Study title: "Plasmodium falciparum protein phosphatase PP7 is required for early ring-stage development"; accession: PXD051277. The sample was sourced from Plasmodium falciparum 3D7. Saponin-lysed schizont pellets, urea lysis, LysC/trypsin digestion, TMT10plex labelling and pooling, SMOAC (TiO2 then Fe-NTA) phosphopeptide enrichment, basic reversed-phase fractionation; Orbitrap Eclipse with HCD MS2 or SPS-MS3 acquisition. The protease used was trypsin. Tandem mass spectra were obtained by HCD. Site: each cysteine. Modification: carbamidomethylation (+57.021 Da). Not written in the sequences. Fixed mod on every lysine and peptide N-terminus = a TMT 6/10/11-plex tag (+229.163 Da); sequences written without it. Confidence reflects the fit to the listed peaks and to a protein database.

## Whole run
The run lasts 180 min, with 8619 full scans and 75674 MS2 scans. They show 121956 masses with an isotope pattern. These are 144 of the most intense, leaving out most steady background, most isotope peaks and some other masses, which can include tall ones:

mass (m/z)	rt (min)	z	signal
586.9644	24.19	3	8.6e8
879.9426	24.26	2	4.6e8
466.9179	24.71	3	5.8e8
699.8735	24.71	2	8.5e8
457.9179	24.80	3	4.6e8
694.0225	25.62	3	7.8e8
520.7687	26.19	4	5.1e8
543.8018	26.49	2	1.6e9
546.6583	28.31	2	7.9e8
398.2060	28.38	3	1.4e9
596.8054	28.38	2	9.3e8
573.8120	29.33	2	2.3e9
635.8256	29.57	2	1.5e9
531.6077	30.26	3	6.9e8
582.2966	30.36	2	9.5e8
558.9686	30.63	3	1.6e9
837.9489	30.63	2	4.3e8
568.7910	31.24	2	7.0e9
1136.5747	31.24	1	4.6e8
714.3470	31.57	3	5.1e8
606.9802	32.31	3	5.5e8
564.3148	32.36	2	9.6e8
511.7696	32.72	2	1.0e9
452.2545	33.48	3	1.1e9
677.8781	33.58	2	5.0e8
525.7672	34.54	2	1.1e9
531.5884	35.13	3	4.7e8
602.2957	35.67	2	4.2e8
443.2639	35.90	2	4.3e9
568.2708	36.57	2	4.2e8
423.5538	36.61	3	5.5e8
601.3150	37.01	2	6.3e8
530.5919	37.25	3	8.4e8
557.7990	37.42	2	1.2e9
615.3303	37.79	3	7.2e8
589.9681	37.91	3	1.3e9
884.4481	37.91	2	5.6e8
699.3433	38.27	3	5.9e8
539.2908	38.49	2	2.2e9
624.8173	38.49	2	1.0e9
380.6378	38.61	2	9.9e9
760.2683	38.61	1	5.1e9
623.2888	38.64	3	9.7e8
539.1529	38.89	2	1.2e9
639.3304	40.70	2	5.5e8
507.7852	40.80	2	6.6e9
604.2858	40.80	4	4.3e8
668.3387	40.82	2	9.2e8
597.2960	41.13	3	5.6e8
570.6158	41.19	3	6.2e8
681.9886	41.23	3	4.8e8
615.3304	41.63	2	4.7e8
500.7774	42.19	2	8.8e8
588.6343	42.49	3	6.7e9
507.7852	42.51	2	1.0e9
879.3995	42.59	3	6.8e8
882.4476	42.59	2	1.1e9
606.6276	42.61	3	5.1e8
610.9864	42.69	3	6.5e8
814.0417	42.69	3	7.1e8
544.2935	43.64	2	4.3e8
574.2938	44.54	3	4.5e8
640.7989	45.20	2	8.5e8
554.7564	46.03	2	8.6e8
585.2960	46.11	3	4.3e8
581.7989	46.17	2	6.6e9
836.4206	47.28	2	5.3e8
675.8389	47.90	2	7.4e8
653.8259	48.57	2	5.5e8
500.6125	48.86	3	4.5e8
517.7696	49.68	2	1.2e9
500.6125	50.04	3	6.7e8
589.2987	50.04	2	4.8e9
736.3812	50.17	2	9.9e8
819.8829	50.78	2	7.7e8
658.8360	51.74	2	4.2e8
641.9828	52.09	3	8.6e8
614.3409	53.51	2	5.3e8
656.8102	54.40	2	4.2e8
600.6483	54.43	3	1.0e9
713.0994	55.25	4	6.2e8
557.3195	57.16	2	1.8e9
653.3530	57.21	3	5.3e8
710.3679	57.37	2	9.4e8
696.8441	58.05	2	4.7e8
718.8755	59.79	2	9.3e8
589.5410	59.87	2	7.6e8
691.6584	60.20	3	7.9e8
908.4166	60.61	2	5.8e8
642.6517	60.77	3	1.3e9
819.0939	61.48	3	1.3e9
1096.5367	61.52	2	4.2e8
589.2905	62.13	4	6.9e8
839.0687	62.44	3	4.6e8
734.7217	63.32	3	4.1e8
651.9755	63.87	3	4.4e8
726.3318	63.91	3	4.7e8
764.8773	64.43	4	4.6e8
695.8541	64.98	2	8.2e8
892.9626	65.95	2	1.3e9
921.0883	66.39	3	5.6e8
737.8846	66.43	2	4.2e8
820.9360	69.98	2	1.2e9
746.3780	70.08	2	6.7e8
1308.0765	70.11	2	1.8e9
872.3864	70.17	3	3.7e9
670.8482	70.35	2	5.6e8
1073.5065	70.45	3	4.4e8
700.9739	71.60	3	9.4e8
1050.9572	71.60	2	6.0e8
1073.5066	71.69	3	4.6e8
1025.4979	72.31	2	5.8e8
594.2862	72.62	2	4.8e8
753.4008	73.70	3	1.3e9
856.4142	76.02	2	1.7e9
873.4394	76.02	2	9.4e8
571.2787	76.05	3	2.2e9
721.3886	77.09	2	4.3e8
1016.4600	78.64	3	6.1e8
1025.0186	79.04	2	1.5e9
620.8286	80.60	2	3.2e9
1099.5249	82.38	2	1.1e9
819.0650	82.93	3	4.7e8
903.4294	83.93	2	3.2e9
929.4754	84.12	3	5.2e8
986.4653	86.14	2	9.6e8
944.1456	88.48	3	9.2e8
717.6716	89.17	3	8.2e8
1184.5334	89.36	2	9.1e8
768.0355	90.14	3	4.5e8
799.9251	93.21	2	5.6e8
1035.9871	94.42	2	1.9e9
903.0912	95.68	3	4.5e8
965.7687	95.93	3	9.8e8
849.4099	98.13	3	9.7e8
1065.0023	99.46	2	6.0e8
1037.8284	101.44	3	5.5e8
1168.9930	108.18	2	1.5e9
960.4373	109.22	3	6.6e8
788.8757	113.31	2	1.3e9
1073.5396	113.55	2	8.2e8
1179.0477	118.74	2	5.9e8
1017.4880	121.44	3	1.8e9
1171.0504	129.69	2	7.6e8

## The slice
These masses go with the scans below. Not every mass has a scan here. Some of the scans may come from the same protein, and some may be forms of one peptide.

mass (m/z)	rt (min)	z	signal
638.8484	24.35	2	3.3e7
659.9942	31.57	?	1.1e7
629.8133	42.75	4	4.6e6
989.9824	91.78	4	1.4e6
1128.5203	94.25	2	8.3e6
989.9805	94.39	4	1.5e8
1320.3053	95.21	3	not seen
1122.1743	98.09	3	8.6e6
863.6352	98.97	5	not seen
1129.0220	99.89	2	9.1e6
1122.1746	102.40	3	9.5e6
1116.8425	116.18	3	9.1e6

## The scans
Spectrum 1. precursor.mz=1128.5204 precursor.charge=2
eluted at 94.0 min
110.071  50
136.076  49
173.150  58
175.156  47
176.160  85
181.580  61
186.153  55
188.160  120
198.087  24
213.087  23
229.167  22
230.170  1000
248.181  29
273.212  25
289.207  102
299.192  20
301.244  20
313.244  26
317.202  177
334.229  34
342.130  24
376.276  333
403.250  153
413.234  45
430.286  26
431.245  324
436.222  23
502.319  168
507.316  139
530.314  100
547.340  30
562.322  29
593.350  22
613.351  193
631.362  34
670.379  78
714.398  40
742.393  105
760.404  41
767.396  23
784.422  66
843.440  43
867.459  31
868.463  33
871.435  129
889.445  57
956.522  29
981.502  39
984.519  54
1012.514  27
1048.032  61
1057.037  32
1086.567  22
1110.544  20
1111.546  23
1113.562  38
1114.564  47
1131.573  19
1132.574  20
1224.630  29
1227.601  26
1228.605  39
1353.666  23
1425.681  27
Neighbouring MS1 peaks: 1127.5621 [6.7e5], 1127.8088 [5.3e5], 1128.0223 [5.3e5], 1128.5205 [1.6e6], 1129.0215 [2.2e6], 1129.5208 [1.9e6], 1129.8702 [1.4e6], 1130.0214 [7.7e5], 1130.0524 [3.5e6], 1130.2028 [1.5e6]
Labelled peaks: 376.276 = y1 +K, 507.316 = y2 +M, 670.379 = y3 +Y, 784.422 = y4 +N, 317.202 = b1 +S, 431.245 = b2 +N, 530.314 = b3 +V, 767.396 = y4-NH3, 867.459 = y5-CH4SO, 981.502 = y6-CH4SO, 1110.544 = y7-CH4SO, 413.234 = b2-H2O, 613.351 = b4-H3PO4, 742.393 = b5-H3PO4, 871.435 = b6-H3PO4, 984.519 = b7-H3PO4, 1113.562 = b8-H3PO4, 1227.601 = b9-H3PO4, 289.207 = a1, 403.250 = a2, 502.319 = a3, 136.076 = immonium Y, 230.170 = tag ion, 868.463 = y5-CH4SO+i, 1111.546 = y7-CH4SO+i, 1114.564 = b8-H3PO4+i, 1228.605 = b9-H3PO4+i
First choice: SNVT(+79.97)EELENM(+15.99)NYMK
Confidence: 99%
Protein: Myosin E, putative (PF3D7_0613900, C6KSY1)

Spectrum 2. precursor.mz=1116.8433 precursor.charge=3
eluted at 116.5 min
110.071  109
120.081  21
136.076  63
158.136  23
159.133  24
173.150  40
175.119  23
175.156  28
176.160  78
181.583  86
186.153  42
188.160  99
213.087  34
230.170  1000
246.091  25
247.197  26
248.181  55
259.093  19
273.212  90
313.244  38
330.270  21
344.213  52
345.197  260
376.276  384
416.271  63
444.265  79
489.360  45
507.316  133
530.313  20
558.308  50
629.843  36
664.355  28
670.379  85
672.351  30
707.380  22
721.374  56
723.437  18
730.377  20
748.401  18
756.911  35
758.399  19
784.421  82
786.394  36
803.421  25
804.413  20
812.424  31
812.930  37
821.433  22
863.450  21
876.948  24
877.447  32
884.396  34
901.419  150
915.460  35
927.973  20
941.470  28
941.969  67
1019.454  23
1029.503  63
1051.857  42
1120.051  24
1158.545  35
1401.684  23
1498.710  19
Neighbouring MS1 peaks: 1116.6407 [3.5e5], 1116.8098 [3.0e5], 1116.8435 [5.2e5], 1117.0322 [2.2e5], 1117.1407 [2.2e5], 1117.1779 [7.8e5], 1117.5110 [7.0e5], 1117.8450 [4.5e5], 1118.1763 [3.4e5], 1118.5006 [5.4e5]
Relative to scan 1, this peptide measures about 1092.48 Da heavier. The peaks in common include that scan's y1, y2, y3 and y4.
Labelled peaks: 376.276 = y1 +K, 507.316 = y2 +M, 670.379 = y3 +Y, 784.421 = y4 +N, 915.460 = y5 +M, 1029.503 = y6 +N, 1158.545 = y7 +E, 345.197 = b1 +D, 444.265 = b2 +V, 558.308 = b3 +N, 672.351 = b4 +N, 786.394 = b5 +N, 901.419 = b6 +D, 629.843 = b7(2+) +K, 884.396 = b6-NH3, 664.355 = b8-H3PO4(2+), 721.374 = b9-H3PO4(2+), 416.271 = a2, 530.313 = a3, 758.399 = a5, 246.091 = int(NM), 259.093 = int(EE), 136.076 = immonium Y, 230.170 = tag ion
First choice: DVNNNDKS(+79.97)NVT(+79.97)EELENMNYMK
Confidence: 99%
Protein: Myosin E, putative (PF3D7_0613900, C6KSY1)

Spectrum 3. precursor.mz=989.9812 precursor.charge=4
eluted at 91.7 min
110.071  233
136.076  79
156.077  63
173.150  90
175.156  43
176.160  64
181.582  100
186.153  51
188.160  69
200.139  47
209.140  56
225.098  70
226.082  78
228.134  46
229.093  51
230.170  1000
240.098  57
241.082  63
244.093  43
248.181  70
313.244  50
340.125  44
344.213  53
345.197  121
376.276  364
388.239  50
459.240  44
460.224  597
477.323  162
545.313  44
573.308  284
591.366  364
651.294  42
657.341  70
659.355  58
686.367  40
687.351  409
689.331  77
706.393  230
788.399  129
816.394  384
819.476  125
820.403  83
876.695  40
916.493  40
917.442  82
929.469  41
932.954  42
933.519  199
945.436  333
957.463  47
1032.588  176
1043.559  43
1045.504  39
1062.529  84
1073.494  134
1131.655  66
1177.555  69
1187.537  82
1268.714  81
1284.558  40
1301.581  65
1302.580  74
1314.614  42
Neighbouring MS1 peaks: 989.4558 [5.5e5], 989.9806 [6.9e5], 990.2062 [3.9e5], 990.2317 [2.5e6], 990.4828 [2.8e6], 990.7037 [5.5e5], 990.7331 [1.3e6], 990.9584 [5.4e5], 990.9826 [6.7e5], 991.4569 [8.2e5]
Labelled peaks: 376.276 = y1 +K, 477.323 = y2 +T, 591.366 = y3 +N, 706.393 = y4 +D, 819.476 = y5 +L, 933.519 = y6 +N, 1032.588 = y7 +V, 1131.655 = y8 +V, 1268.714 = y9 +H, 345.197 = b1 +D, 460.224 = b2 +D, 573.308 = b3 +I, 687.351 = b4 +N, 816.394 = b5 +E, 945.436 = b6 +E, 1073.494 = b7 +Q, 1187.537 = b8 +N, 1301.581 = b9 +N, 916.493 = y6-NH3, 1284.558 = b9-NH3, 545.313 = a3, 659.355 = a4, 788.399 = a5, 917.442 = a6, 1045.504 = a7, 200.139 = int(IN-CO), 226.082 = int(NE-H2O), 228.134 = int(IN), 229.093 = int(NN), 244.093 = int(NE), 110.071 = immonium H, 136.076 = immonium Y, 230.170 = tag ion, 1302.580 = b9+i
First choice: DDINEEQNNIDEIYKS(+79.97)DDHVVNLDNTK
Confidence: 85%
Next best: DDINEEQNNIDEIY(+79.97)KSDDHVVNLDNTK (confidence 10%)
The fragments leave the site open.
Protein: Myosin E, putative (PF3D7_0613900, C6KSY1)

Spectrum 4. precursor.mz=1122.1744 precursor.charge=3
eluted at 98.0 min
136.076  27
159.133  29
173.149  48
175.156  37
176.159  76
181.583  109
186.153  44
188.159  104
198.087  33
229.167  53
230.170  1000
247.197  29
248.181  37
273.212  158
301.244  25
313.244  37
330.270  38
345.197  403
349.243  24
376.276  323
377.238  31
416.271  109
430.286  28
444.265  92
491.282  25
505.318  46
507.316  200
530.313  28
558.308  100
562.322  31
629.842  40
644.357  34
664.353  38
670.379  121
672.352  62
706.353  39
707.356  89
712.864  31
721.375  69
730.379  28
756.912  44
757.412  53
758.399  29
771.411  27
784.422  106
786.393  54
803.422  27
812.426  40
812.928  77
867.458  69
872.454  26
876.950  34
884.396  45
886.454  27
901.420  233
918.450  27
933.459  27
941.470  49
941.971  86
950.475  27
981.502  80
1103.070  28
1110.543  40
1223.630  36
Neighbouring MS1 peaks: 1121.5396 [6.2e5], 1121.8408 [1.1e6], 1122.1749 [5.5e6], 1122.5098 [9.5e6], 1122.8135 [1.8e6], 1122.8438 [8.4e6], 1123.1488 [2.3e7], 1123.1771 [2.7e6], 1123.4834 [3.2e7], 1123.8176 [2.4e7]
Against scan 2, the neutral mass is about 15.99 Da heavier. The peaks in common include scan 2's b4, b5, b6, b7(2+), y1, y2, y3 and y4.
Labelled peaks: 376.276 = y1 +K, 507.316 = y2 +M, 670.379 = y3 +Y, 784.422 = y4 +N, 345.197 = b1 +D, 444.265 = b2 +V, 558.308 = b3 +N, 672.352 = b4 +N, 786.393 = b5 +N, 901.420 = b6 +D, 629.842 = b7(2+) +K, 867.458 = y5-CH4SO, 981.502 = y6-CH4SO, 1110.543 = y7-CH4SO, 1223.630 = y8-CH4SO, 884.396 = b6-NH3, 664.353 = b8-H3PO4(2+), 721.375 = b9-H3PO4(2+), 416.271 = a2, 530.313 = a3, 644.357 = a4, 758.399 = a5, 136.076 = immonium Y, 230.170 = tag ion
First choice: DVNNNDKS(+79.97)NVT(+79.97)EELENM(+15.99)NYMK
Confidence: 98%
Protein: Myosin E, putative (PF3D7_0613900, C6KSY1)

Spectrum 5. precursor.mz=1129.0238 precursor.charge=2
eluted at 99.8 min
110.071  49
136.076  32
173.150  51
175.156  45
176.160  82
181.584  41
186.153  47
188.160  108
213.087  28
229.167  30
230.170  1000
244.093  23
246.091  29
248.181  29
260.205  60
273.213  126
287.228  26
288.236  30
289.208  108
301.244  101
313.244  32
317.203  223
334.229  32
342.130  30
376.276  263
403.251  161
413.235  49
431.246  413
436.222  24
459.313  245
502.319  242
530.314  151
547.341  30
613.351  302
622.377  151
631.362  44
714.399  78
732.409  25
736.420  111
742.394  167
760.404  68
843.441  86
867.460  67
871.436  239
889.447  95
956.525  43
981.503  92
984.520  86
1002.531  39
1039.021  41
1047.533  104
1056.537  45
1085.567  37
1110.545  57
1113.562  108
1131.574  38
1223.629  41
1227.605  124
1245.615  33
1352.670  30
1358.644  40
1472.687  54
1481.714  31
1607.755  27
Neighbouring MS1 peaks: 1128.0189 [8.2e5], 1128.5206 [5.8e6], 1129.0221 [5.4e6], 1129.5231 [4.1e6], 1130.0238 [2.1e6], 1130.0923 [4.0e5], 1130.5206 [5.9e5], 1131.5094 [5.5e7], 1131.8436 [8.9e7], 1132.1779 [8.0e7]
Labelled peaks: 376.276 = y1 +K, 317.203 = b1 +S, 431.246 = b2 +N, 530.314 = b3 +V, 631.362 = b4 +T, 760.404 = b5 +E, 889.447 = b6 +E, 1002.531 = b7 +L, 1131.574 = b8 +E, 1245.615 = b9 +N, 459.313 = y2-CH4SO, 413.235 = b2-H2O, 613.351 = b4-H2O, 742.394 = b5-H2O, 871.436 = b6-H2O, 984.520 = b7-H2O, 1113.562 = b8-H2O, 1227.605 = b9-H2O, 1358.644 = b10-H2O, 1472.687 = b11-H2O, 289.208 = a1, 403.251 = a2, 502.319 = a3, 732.409 = a5, 244.093 = int(EN), 246.091 = int(NM), 136.076 = immonium Y, 230.170 = tag ion
First choice: SNVTEELENMNY(+79.97)M(+15.99)K selected as M+1
Confidence: 65%
Next best: SNVTEELENM(+15.99)NY(+79.97)MK selected as M+1 (confidence 30%)
The fragments leave the site open.
Protein: Myosin E, putative (PF3D7_0613900, C6KSY1)

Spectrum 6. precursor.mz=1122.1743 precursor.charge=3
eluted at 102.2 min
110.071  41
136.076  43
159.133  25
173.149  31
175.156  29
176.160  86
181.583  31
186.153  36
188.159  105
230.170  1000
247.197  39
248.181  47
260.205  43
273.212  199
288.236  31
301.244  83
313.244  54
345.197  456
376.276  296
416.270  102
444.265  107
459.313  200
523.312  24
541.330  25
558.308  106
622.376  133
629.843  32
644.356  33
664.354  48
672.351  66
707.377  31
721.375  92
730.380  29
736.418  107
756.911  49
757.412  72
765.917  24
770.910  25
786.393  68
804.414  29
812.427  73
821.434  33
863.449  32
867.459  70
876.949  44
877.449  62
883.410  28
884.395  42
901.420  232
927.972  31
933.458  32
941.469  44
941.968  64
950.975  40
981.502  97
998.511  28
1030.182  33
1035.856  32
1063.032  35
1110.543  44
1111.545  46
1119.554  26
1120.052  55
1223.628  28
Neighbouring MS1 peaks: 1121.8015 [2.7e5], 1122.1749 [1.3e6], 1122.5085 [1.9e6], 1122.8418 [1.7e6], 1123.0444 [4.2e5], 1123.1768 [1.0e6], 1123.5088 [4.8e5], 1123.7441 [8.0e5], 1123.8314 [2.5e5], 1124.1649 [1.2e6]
Same precursor as scan 4, but 4 min later. A modification may sit on another residue here, which would move the fragments between the two sites. Recurring here: scan 4's b1, b2, b3, b4, b5, b6, b7(2+) and y1.
Labelled peaks: 376.276 = y1 +K, 523.312 = y2 +M(+15.99), 345.197 = b1 +D, 444.265 = b2 +V, 558.308 = b3 +N, 672.351 = b4 +N, 786.393 = b5 +N, 901.420 = b6 +D, 629.843 = b7(2+) +K, 459.313 = y2-CH4SO, 883.410 = b6-H2O, 884.395 = b6-NH3, 664.354 = b8-H3PO4(2+), 721.375 = b9-H3PO4(2+), 770.910 = b10-H3PO4(2+), 821.434 = b11-H3PO4(2+), 416.270 = a2, 644.356 = a4, 136.076 = immonium Y, 230.170 = tag ion
First choice: DVNNNDKS(+79.97)NVTEELENMNY(+79.97)M(+15.99)K
Confidence: 90%
Next best: DVNNNDKS(+79.97)NVT(+79.97)EELENMNYM(+15.99)K (confidence 10%)
The fragments leave the site open.
Protein: Myosin E, putative (PF3D7_0613900, C6KSY1)

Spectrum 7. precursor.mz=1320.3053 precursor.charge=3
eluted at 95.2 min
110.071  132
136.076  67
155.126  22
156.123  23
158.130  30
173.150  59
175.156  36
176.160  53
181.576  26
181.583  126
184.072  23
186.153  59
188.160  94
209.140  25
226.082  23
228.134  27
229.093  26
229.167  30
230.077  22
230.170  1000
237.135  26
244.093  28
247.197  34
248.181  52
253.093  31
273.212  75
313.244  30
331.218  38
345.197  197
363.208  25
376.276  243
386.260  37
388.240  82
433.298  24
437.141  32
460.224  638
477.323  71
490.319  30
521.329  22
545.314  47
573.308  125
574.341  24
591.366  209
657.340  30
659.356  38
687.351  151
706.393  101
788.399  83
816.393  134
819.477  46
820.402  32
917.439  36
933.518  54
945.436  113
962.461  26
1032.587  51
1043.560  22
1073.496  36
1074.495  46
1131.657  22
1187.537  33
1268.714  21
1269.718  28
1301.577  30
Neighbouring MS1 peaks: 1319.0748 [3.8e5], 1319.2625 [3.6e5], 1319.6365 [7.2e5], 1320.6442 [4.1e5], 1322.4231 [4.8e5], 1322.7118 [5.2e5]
Labelled peaks: 376.276 = y1 +K, 477.323 = y2 +T, 591.366 = y3 +N, 706.393 = y4 +D, 819.477 = y5 +L, 933.518 = y6 +N, 1032.587 = y7 +V, 1131.657 = y8 +V, 1268.714 = y9 +H, 345.197 = b1 +D, 460.224 = b2 +D, 573.308 = b3 +I, 687.351 = b4 +N, 816.393 = b5 +E, 945.436 = b6 +E, 1073.496 = b7 +Q, 1187.537 = b8 +N, 1301.577 = b9 +N, 574.341 = y3-NH3, 545.314 = a3, 659.356 = a4, 788.399 = a5, 917.439 = a6, 209.140 = int(HV-CO), 226.082 = int(NE-H2O), 228.134 = int(IN), 229.093 = int(NN), 230.077 = int(DN), 237.135 = int(HV), 244.093 = int(NE), 253.093 = int(DH), 521.329 = int(YK), 110.071 = immonium H, 136.076 = immonium Y, 230.170 = tag ion, 1074.495 = b7+i, 1269.718 = y9+i
First choice: DDINEEQNNIDEIYKS(+79.97)DDHVVNLDNTK selected as M+2
Confidence: 65%
Next best: DDINEEQNNIDEIY(+79.97)KSDDHVVNLDNTK selected as M+2 (confidence 35%)
The fragments leave the site open.
Protein: Myosin E, putative (PF3D7_0613900, C6KSY1)

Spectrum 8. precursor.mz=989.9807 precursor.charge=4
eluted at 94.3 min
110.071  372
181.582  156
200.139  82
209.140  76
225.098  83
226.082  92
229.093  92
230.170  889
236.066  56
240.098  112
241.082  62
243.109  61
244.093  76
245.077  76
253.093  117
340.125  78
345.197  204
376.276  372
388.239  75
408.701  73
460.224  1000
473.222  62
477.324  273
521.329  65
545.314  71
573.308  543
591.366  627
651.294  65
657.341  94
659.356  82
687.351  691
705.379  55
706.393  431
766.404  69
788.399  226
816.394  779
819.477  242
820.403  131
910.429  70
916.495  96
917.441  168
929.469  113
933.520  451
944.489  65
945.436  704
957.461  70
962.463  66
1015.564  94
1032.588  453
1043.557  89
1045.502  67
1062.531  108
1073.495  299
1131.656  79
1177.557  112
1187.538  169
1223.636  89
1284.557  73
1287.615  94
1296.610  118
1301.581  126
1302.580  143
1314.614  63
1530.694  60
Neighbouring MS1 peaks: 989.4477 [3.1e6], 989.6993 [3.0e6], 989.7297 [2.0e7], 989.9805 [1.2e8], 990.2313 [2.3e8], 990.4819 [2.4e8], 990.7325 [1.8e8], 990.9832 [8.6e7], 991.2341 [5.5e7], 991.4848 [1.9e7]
The same precursor as scan 3, but 3 min later. Recurring here: that scan's y1, y2, y3, y4, y5, y6, y7 and y8.
Labelled peaks: 376.276 = y1 +K, 477.324 = y2 +T, 591.366 = y3 +N, 706.393 = y4 +D, 819.477 = y5 +L, 933.520 = y6 +N, 1032.588 = y7 +V, 1131.656 = y8 +V, 345.197 = b1 +D, 460.224 = b2 +D, 573.308 = b3 +I, 687.351 = b4 +N, 816.394 = b5 +E, 945.436 = b6 +E, 1073.495 = b7 +Q, 1187.538 = b8 +N, 1301.581 = b9 +N, 916.495 = y6-NH3, 1015.564 = y7-NH3, 1284.557 = b9-NH3, 545.314 = a3, 659.356 = a4, 788.399 = a5, 917.441 = a6, 1045.502 = a7, 225.098 = int(DH-CO), 226.082 = int(NE-H2O), 229.093 = int(NN), 243.109 = int(QN), 244.093 = int(NE), 245.077 = int(DE), 253.093 = int(DH), 521.329 = int(YK), 110.071 = immonium H, 230.170 = tag ion, 1302.580 = b9+i
First choice: DDINEEQNNIDEIYKS(+79.97)DDHVVNLDNTK
Confidence: 90%
Next best: DDINEEQNNIDEIY(+79.97)KSDDHVVNLDNTK (confidence 10%)
The fragments leave the site open.
Protein: Myosin E, putative (PF3D7_0613900, C6KSY1)

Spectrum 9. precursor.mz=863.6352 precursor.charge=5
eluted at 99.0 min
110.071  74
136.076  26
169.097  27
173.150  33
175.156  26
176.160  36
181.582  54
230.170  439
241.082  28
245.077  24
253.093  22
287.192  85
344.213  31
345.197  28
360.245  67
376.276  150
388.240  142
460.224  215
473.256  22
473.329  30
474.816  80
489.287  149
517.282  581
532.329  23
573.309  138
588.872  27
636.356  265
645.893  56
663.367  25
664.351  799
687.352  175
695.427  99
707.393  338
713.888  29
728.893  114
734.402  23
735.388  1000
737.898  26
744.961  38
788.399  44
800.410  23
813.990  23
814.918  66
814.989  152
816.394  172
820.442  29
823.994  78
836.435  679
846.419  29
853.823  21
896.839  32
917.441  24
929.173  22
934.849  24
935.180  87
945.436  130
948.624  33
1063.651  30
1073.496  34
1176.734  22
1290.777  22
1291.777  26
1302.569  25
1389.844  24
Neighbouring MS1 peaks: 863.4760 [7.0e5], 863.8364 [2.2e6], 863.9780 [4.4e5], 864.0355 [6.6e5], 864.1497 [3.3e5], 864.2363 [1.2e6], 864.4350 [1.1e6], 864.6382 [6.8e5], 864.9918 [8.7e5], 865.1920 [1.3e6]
Against scan 3, this peptide measures about 357.24 Da heavier. The peaks in common include scan 3's b1, b2, b3, b4, b5, b6, b7 and y1. Moved by the same mass: scan 3's y3 to 948.624 (y4 here), y4 to 1063.651 (y5 here), y5 to 1176.734 (y6 here), y6 to 1290.777 (y7 here), y7 to 1389.844 (y8 here).
Labelled peaks: 376.276 = y1 +K, 948.624 = y4 +NTK, 474.816 = y4(2+), 1063.651 = y5 +D, 532.329 = y5(2+), 1176.734 = y6 +L, 588.872 = y6(2+), 1290.777 = y7 +N, 645.893 = y7(2+), 1389.844 = y8 +V, 695.427 = y8(2+), 744.961 = y9(2+) +V, 345.197 = b1 +D, 460.224 = b2 +D, 573.309 = b3 +I, 687.352 = b4 +N, 816.394 = b5 +E, 945.436 = b6 +E, 1073.496 = b7 +Q, 788.399 = a5, 917.441 = a6, 110.071 = immonium H, 136.076 = immonium Y, 230.170 = tag ion, 1291.777 = y7+i
First choice: DDINEEQNNIDEIYKS(+79.97)DDHVVNLDNTKK
Confidence: 65%
Next best: DDINEEQNNIDEIY(+79.97)KSDDHVVNLDNTKK (confidence 30%)
The fragments leave the site open.
Protein: Myosin E, putative (PF3D7_0613900, C6KSY1)

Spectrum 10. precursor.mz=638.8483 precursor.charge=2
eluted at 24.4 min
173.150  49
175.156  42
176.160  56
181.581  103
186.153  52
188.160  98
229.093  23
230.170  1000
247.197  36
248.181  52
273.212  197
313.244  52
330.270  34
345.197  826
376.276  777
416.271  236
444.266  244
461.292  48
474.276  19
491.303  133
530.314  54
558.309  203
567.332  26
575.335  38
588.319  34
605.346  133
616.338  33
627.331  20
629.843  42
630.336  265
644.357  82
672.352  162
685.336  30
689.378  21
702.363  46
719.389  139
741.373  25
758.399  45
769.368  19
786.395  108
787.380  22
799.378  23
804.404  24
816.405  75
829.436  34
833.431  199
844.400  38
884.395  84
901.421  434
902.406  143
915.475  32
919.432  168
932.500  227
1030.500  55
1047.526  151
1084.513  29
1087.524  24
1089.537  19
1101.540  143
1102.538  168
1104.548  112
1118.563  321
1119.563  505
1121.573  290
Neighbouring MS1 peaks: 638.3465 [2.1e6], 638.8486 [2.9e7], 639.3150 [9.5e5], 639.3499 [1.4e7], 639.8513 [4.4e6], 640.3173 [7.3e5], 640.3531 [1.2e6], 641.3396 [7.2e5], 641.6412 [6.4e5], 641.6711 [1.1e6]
Compared with scan 2, the neutral mass is about 2071.83 Da lighter. Recurring here: that scan's b1, b2, b3, b4, b5, b6 and y1.
Labelled peaks: 376.276 = y1 +K, 491.303 = y2 +D, 605.346 = y3 +N, 719.389 = y4 +N, 833.431 = y5 +N, 932.500 = y6 +V, 345.197 = b1 +D, 444.266 = b2 +V, 558.309 = b3 +N, 672.352 = b4 +N, 786.395 = b5 +N, 901.421 = b6 +D, 474.276 = y2-NH3, 588.319 = y3-NH3, 702.363 = y4-NH3, 816.405 = y5-NH3, 915.475 = y6-NH3, 769.368 = b5-NH3, 884.395 = b6-NH3, 416.271 = a2, 530.314 = a3, 644.357 = a4, 758.399 = a5, 629.843 = prec-H2O(2+), 630.336 = prec-NH3(2+), 229.093 = int(NN), 230.170 = tag ion
First choice: DVNNNDK
Confidence: 95%
Protein: Myosin E, putative (PF3D7_0613900, C6KSY1)

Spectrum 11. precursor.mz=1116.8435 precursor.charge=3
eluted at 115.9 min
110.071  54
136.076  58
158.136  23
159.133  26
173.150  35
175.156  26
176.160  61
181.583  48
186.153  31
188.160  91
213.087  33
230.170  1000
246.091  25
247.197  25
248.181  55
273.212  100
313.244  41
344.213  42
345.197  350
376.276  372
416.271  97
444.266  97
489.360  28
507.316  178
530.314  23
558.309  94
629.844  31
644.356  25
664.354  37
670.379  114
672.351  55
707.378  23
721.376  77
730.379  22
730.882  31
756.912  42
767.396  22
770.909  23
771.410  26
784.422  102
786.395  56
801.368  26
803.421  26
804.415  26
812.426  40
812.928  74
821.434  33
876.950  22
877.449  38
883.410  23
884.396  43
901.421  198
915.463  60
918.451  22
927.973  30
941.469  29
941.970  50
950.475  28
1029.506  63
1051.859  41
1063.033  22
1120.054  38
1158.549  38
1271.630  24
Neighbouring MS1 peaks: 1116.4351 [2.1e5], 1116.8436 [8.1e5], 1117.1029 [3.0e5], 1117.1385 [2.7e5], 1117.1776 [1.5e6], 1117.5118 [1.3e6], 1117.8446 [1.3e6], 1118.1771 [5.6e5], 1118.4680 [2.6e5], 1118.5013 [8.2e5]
The same precursor as scan 2. Recurring here: that scan's b7(2+), y1, y2, y3, y4, y5, y6 and y7.
Labelled peaks: 376.276 = y1 +K, 507.316 = y2 +M, 670.379 = y3 +Y, 784.422 = y4 +N, 915.463 = y5 +M, 1029.506 = y6 +N, 1158.549 = y7 +E, 1271.630 = y8 +L, 345.197 = b1 +D, 444.266 = b2 +V, 558.309 = b3 +N, 672.351 = b4 +N, 786.395 = b5 +N, 901.421 = b6 +D, 629.844 = b7(2+) +K, 767.396 = y4-NH3, 883.410 = b6-H2O, 884.396 = b6-NH3, 664.354 = b8-H3PO4(2+), 721.376 = b9-H3PO4(2+), 770.909 = b10-H3PO4(2+), 416.271 = a2, 530.314 = a3, 644.356 = a4, 246.091 = int(NM), 136.076 = immonium Y, 230.170 = tag ion, 771.410 = b10-H3PO4(2+)+i
First choice: DVNNNDKS(+79.97)NVT(+79.97)EELENMNYMK
Confidence: 99%
Protein: Myosin E, putative (PF3D7_0613900, C6KSY1)

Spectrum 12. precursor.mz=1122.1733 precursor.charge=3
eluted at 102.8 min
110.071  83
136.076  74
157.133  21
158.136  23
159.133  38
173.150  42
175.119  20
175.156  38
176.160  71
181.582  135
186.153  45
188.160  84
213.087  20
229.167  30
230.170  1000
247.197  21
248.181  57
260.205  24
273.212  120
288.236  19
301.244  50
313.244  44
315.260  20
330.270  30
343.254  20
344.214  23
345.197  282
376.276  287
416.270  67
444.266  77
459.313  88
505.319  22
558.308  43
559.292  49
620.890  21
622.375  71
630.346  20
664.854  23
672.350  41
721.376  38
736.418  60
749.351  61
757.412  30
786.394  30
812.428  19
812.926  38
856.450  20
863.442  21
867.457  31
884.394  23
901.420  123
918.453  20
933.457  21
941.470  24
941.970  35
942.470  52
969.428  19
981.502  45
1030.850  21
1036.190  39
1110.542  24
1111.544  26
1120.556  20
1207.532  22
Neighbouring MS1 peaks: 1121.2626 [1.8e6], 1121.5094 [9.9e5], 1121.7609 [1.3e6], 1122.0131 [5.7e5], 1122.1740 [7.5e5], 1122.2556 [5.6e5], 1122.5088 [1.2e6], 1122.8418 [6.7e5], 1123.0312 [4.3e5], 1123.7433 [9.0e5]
Labelled peaks: 376.276 = y1 +K, 345.197 = b1 +D, 444.266 = b2 +V, 558.308 = b3 +N, 672.350 = b4 +N, 786.394 = b5 +N, 901.420 = b6 +D, 884.394 = b6-NH3, 721.376 = b9-H3PO4(2+), 416.270 = a2, 136.076 = immonium Y, 230.170 = tag ion
First choice: DVNNNDKS(+79.97)NVTEELENM(+15.99)NY(+79.97)MK
Confidence: 45%
Next best: DVNNNDKS(+79.97)NVT(+79.97)EELENM(+15.99)NYMK (confidence 35%)
The fragments leave the site open.
Protein: Myosin E, putative (PF3D7_0613900, C6KSY1), if the peptide is right

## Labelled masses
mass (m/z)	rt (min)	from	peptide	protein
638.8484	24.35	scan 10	DVNNNDK	Myosin E, putative (C6KSY1)
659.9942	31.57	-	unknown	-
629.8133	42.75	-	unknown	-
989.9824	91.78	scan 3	DDINEEQNNIDEIYKS(+79.97)DDHVVNLDNTK (site uncertain)	Myosin E, putative (C6KSY1)
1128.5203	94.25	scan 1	SNVT(+79.97)EELENM(+15.99)NYMK	Myosin E, putative (C6KSY1)
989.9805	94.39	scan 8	DDINEEQNNIDEIYKS(+79.97)DDHVVNLDNTK (site uncertain)	Myosin E, putative (C6KSY1)
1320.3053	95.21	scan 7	DDINEEQNNIDEIYKS(+79.97)DDHVVNLDNTK selected as M+2 (site uncertain)	Myosin E, putative (C6KSY1)
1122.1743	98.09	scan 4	DVNNNDKS(+79.97)NVT(+79.97)EELENM(+15.99)NYMK	Myosin E, putative (C6KSY1)
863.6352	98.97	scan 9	DDINEEQNNIDEIYKS(+79.97)DDHVVNLDNTKK (site uncertain)	Myosin E, putative (C6KSY1)
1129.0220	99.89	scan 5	SNVTEELENMNY(+79.97)M(+15.99)K selected as M+1 (site uncertain)	Myosin E, putative (C6KSY1)
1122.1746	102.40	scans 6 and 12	DVNNNDKS(+79.97)NVTEELENMNY(+79.97)M(+15.99)K (site uncertain)	Myosin E, putative (C6KSY1)
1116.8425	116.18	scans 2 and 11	DVNNNDKS(+79.97)NVT(+79.97)EELENMNYMK	Myosin E, putative (C6KSY1)

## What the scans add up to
- Scans 1, 2, 3, 4, 5, 6, 7, 8, 9, 10 and 11: 5 peptides of Myosin E, putative (PF3D7_0613900, C6KSY1). These scans cover residues 1487-1535 of its 2153 residues. Scan 12 may belong here too.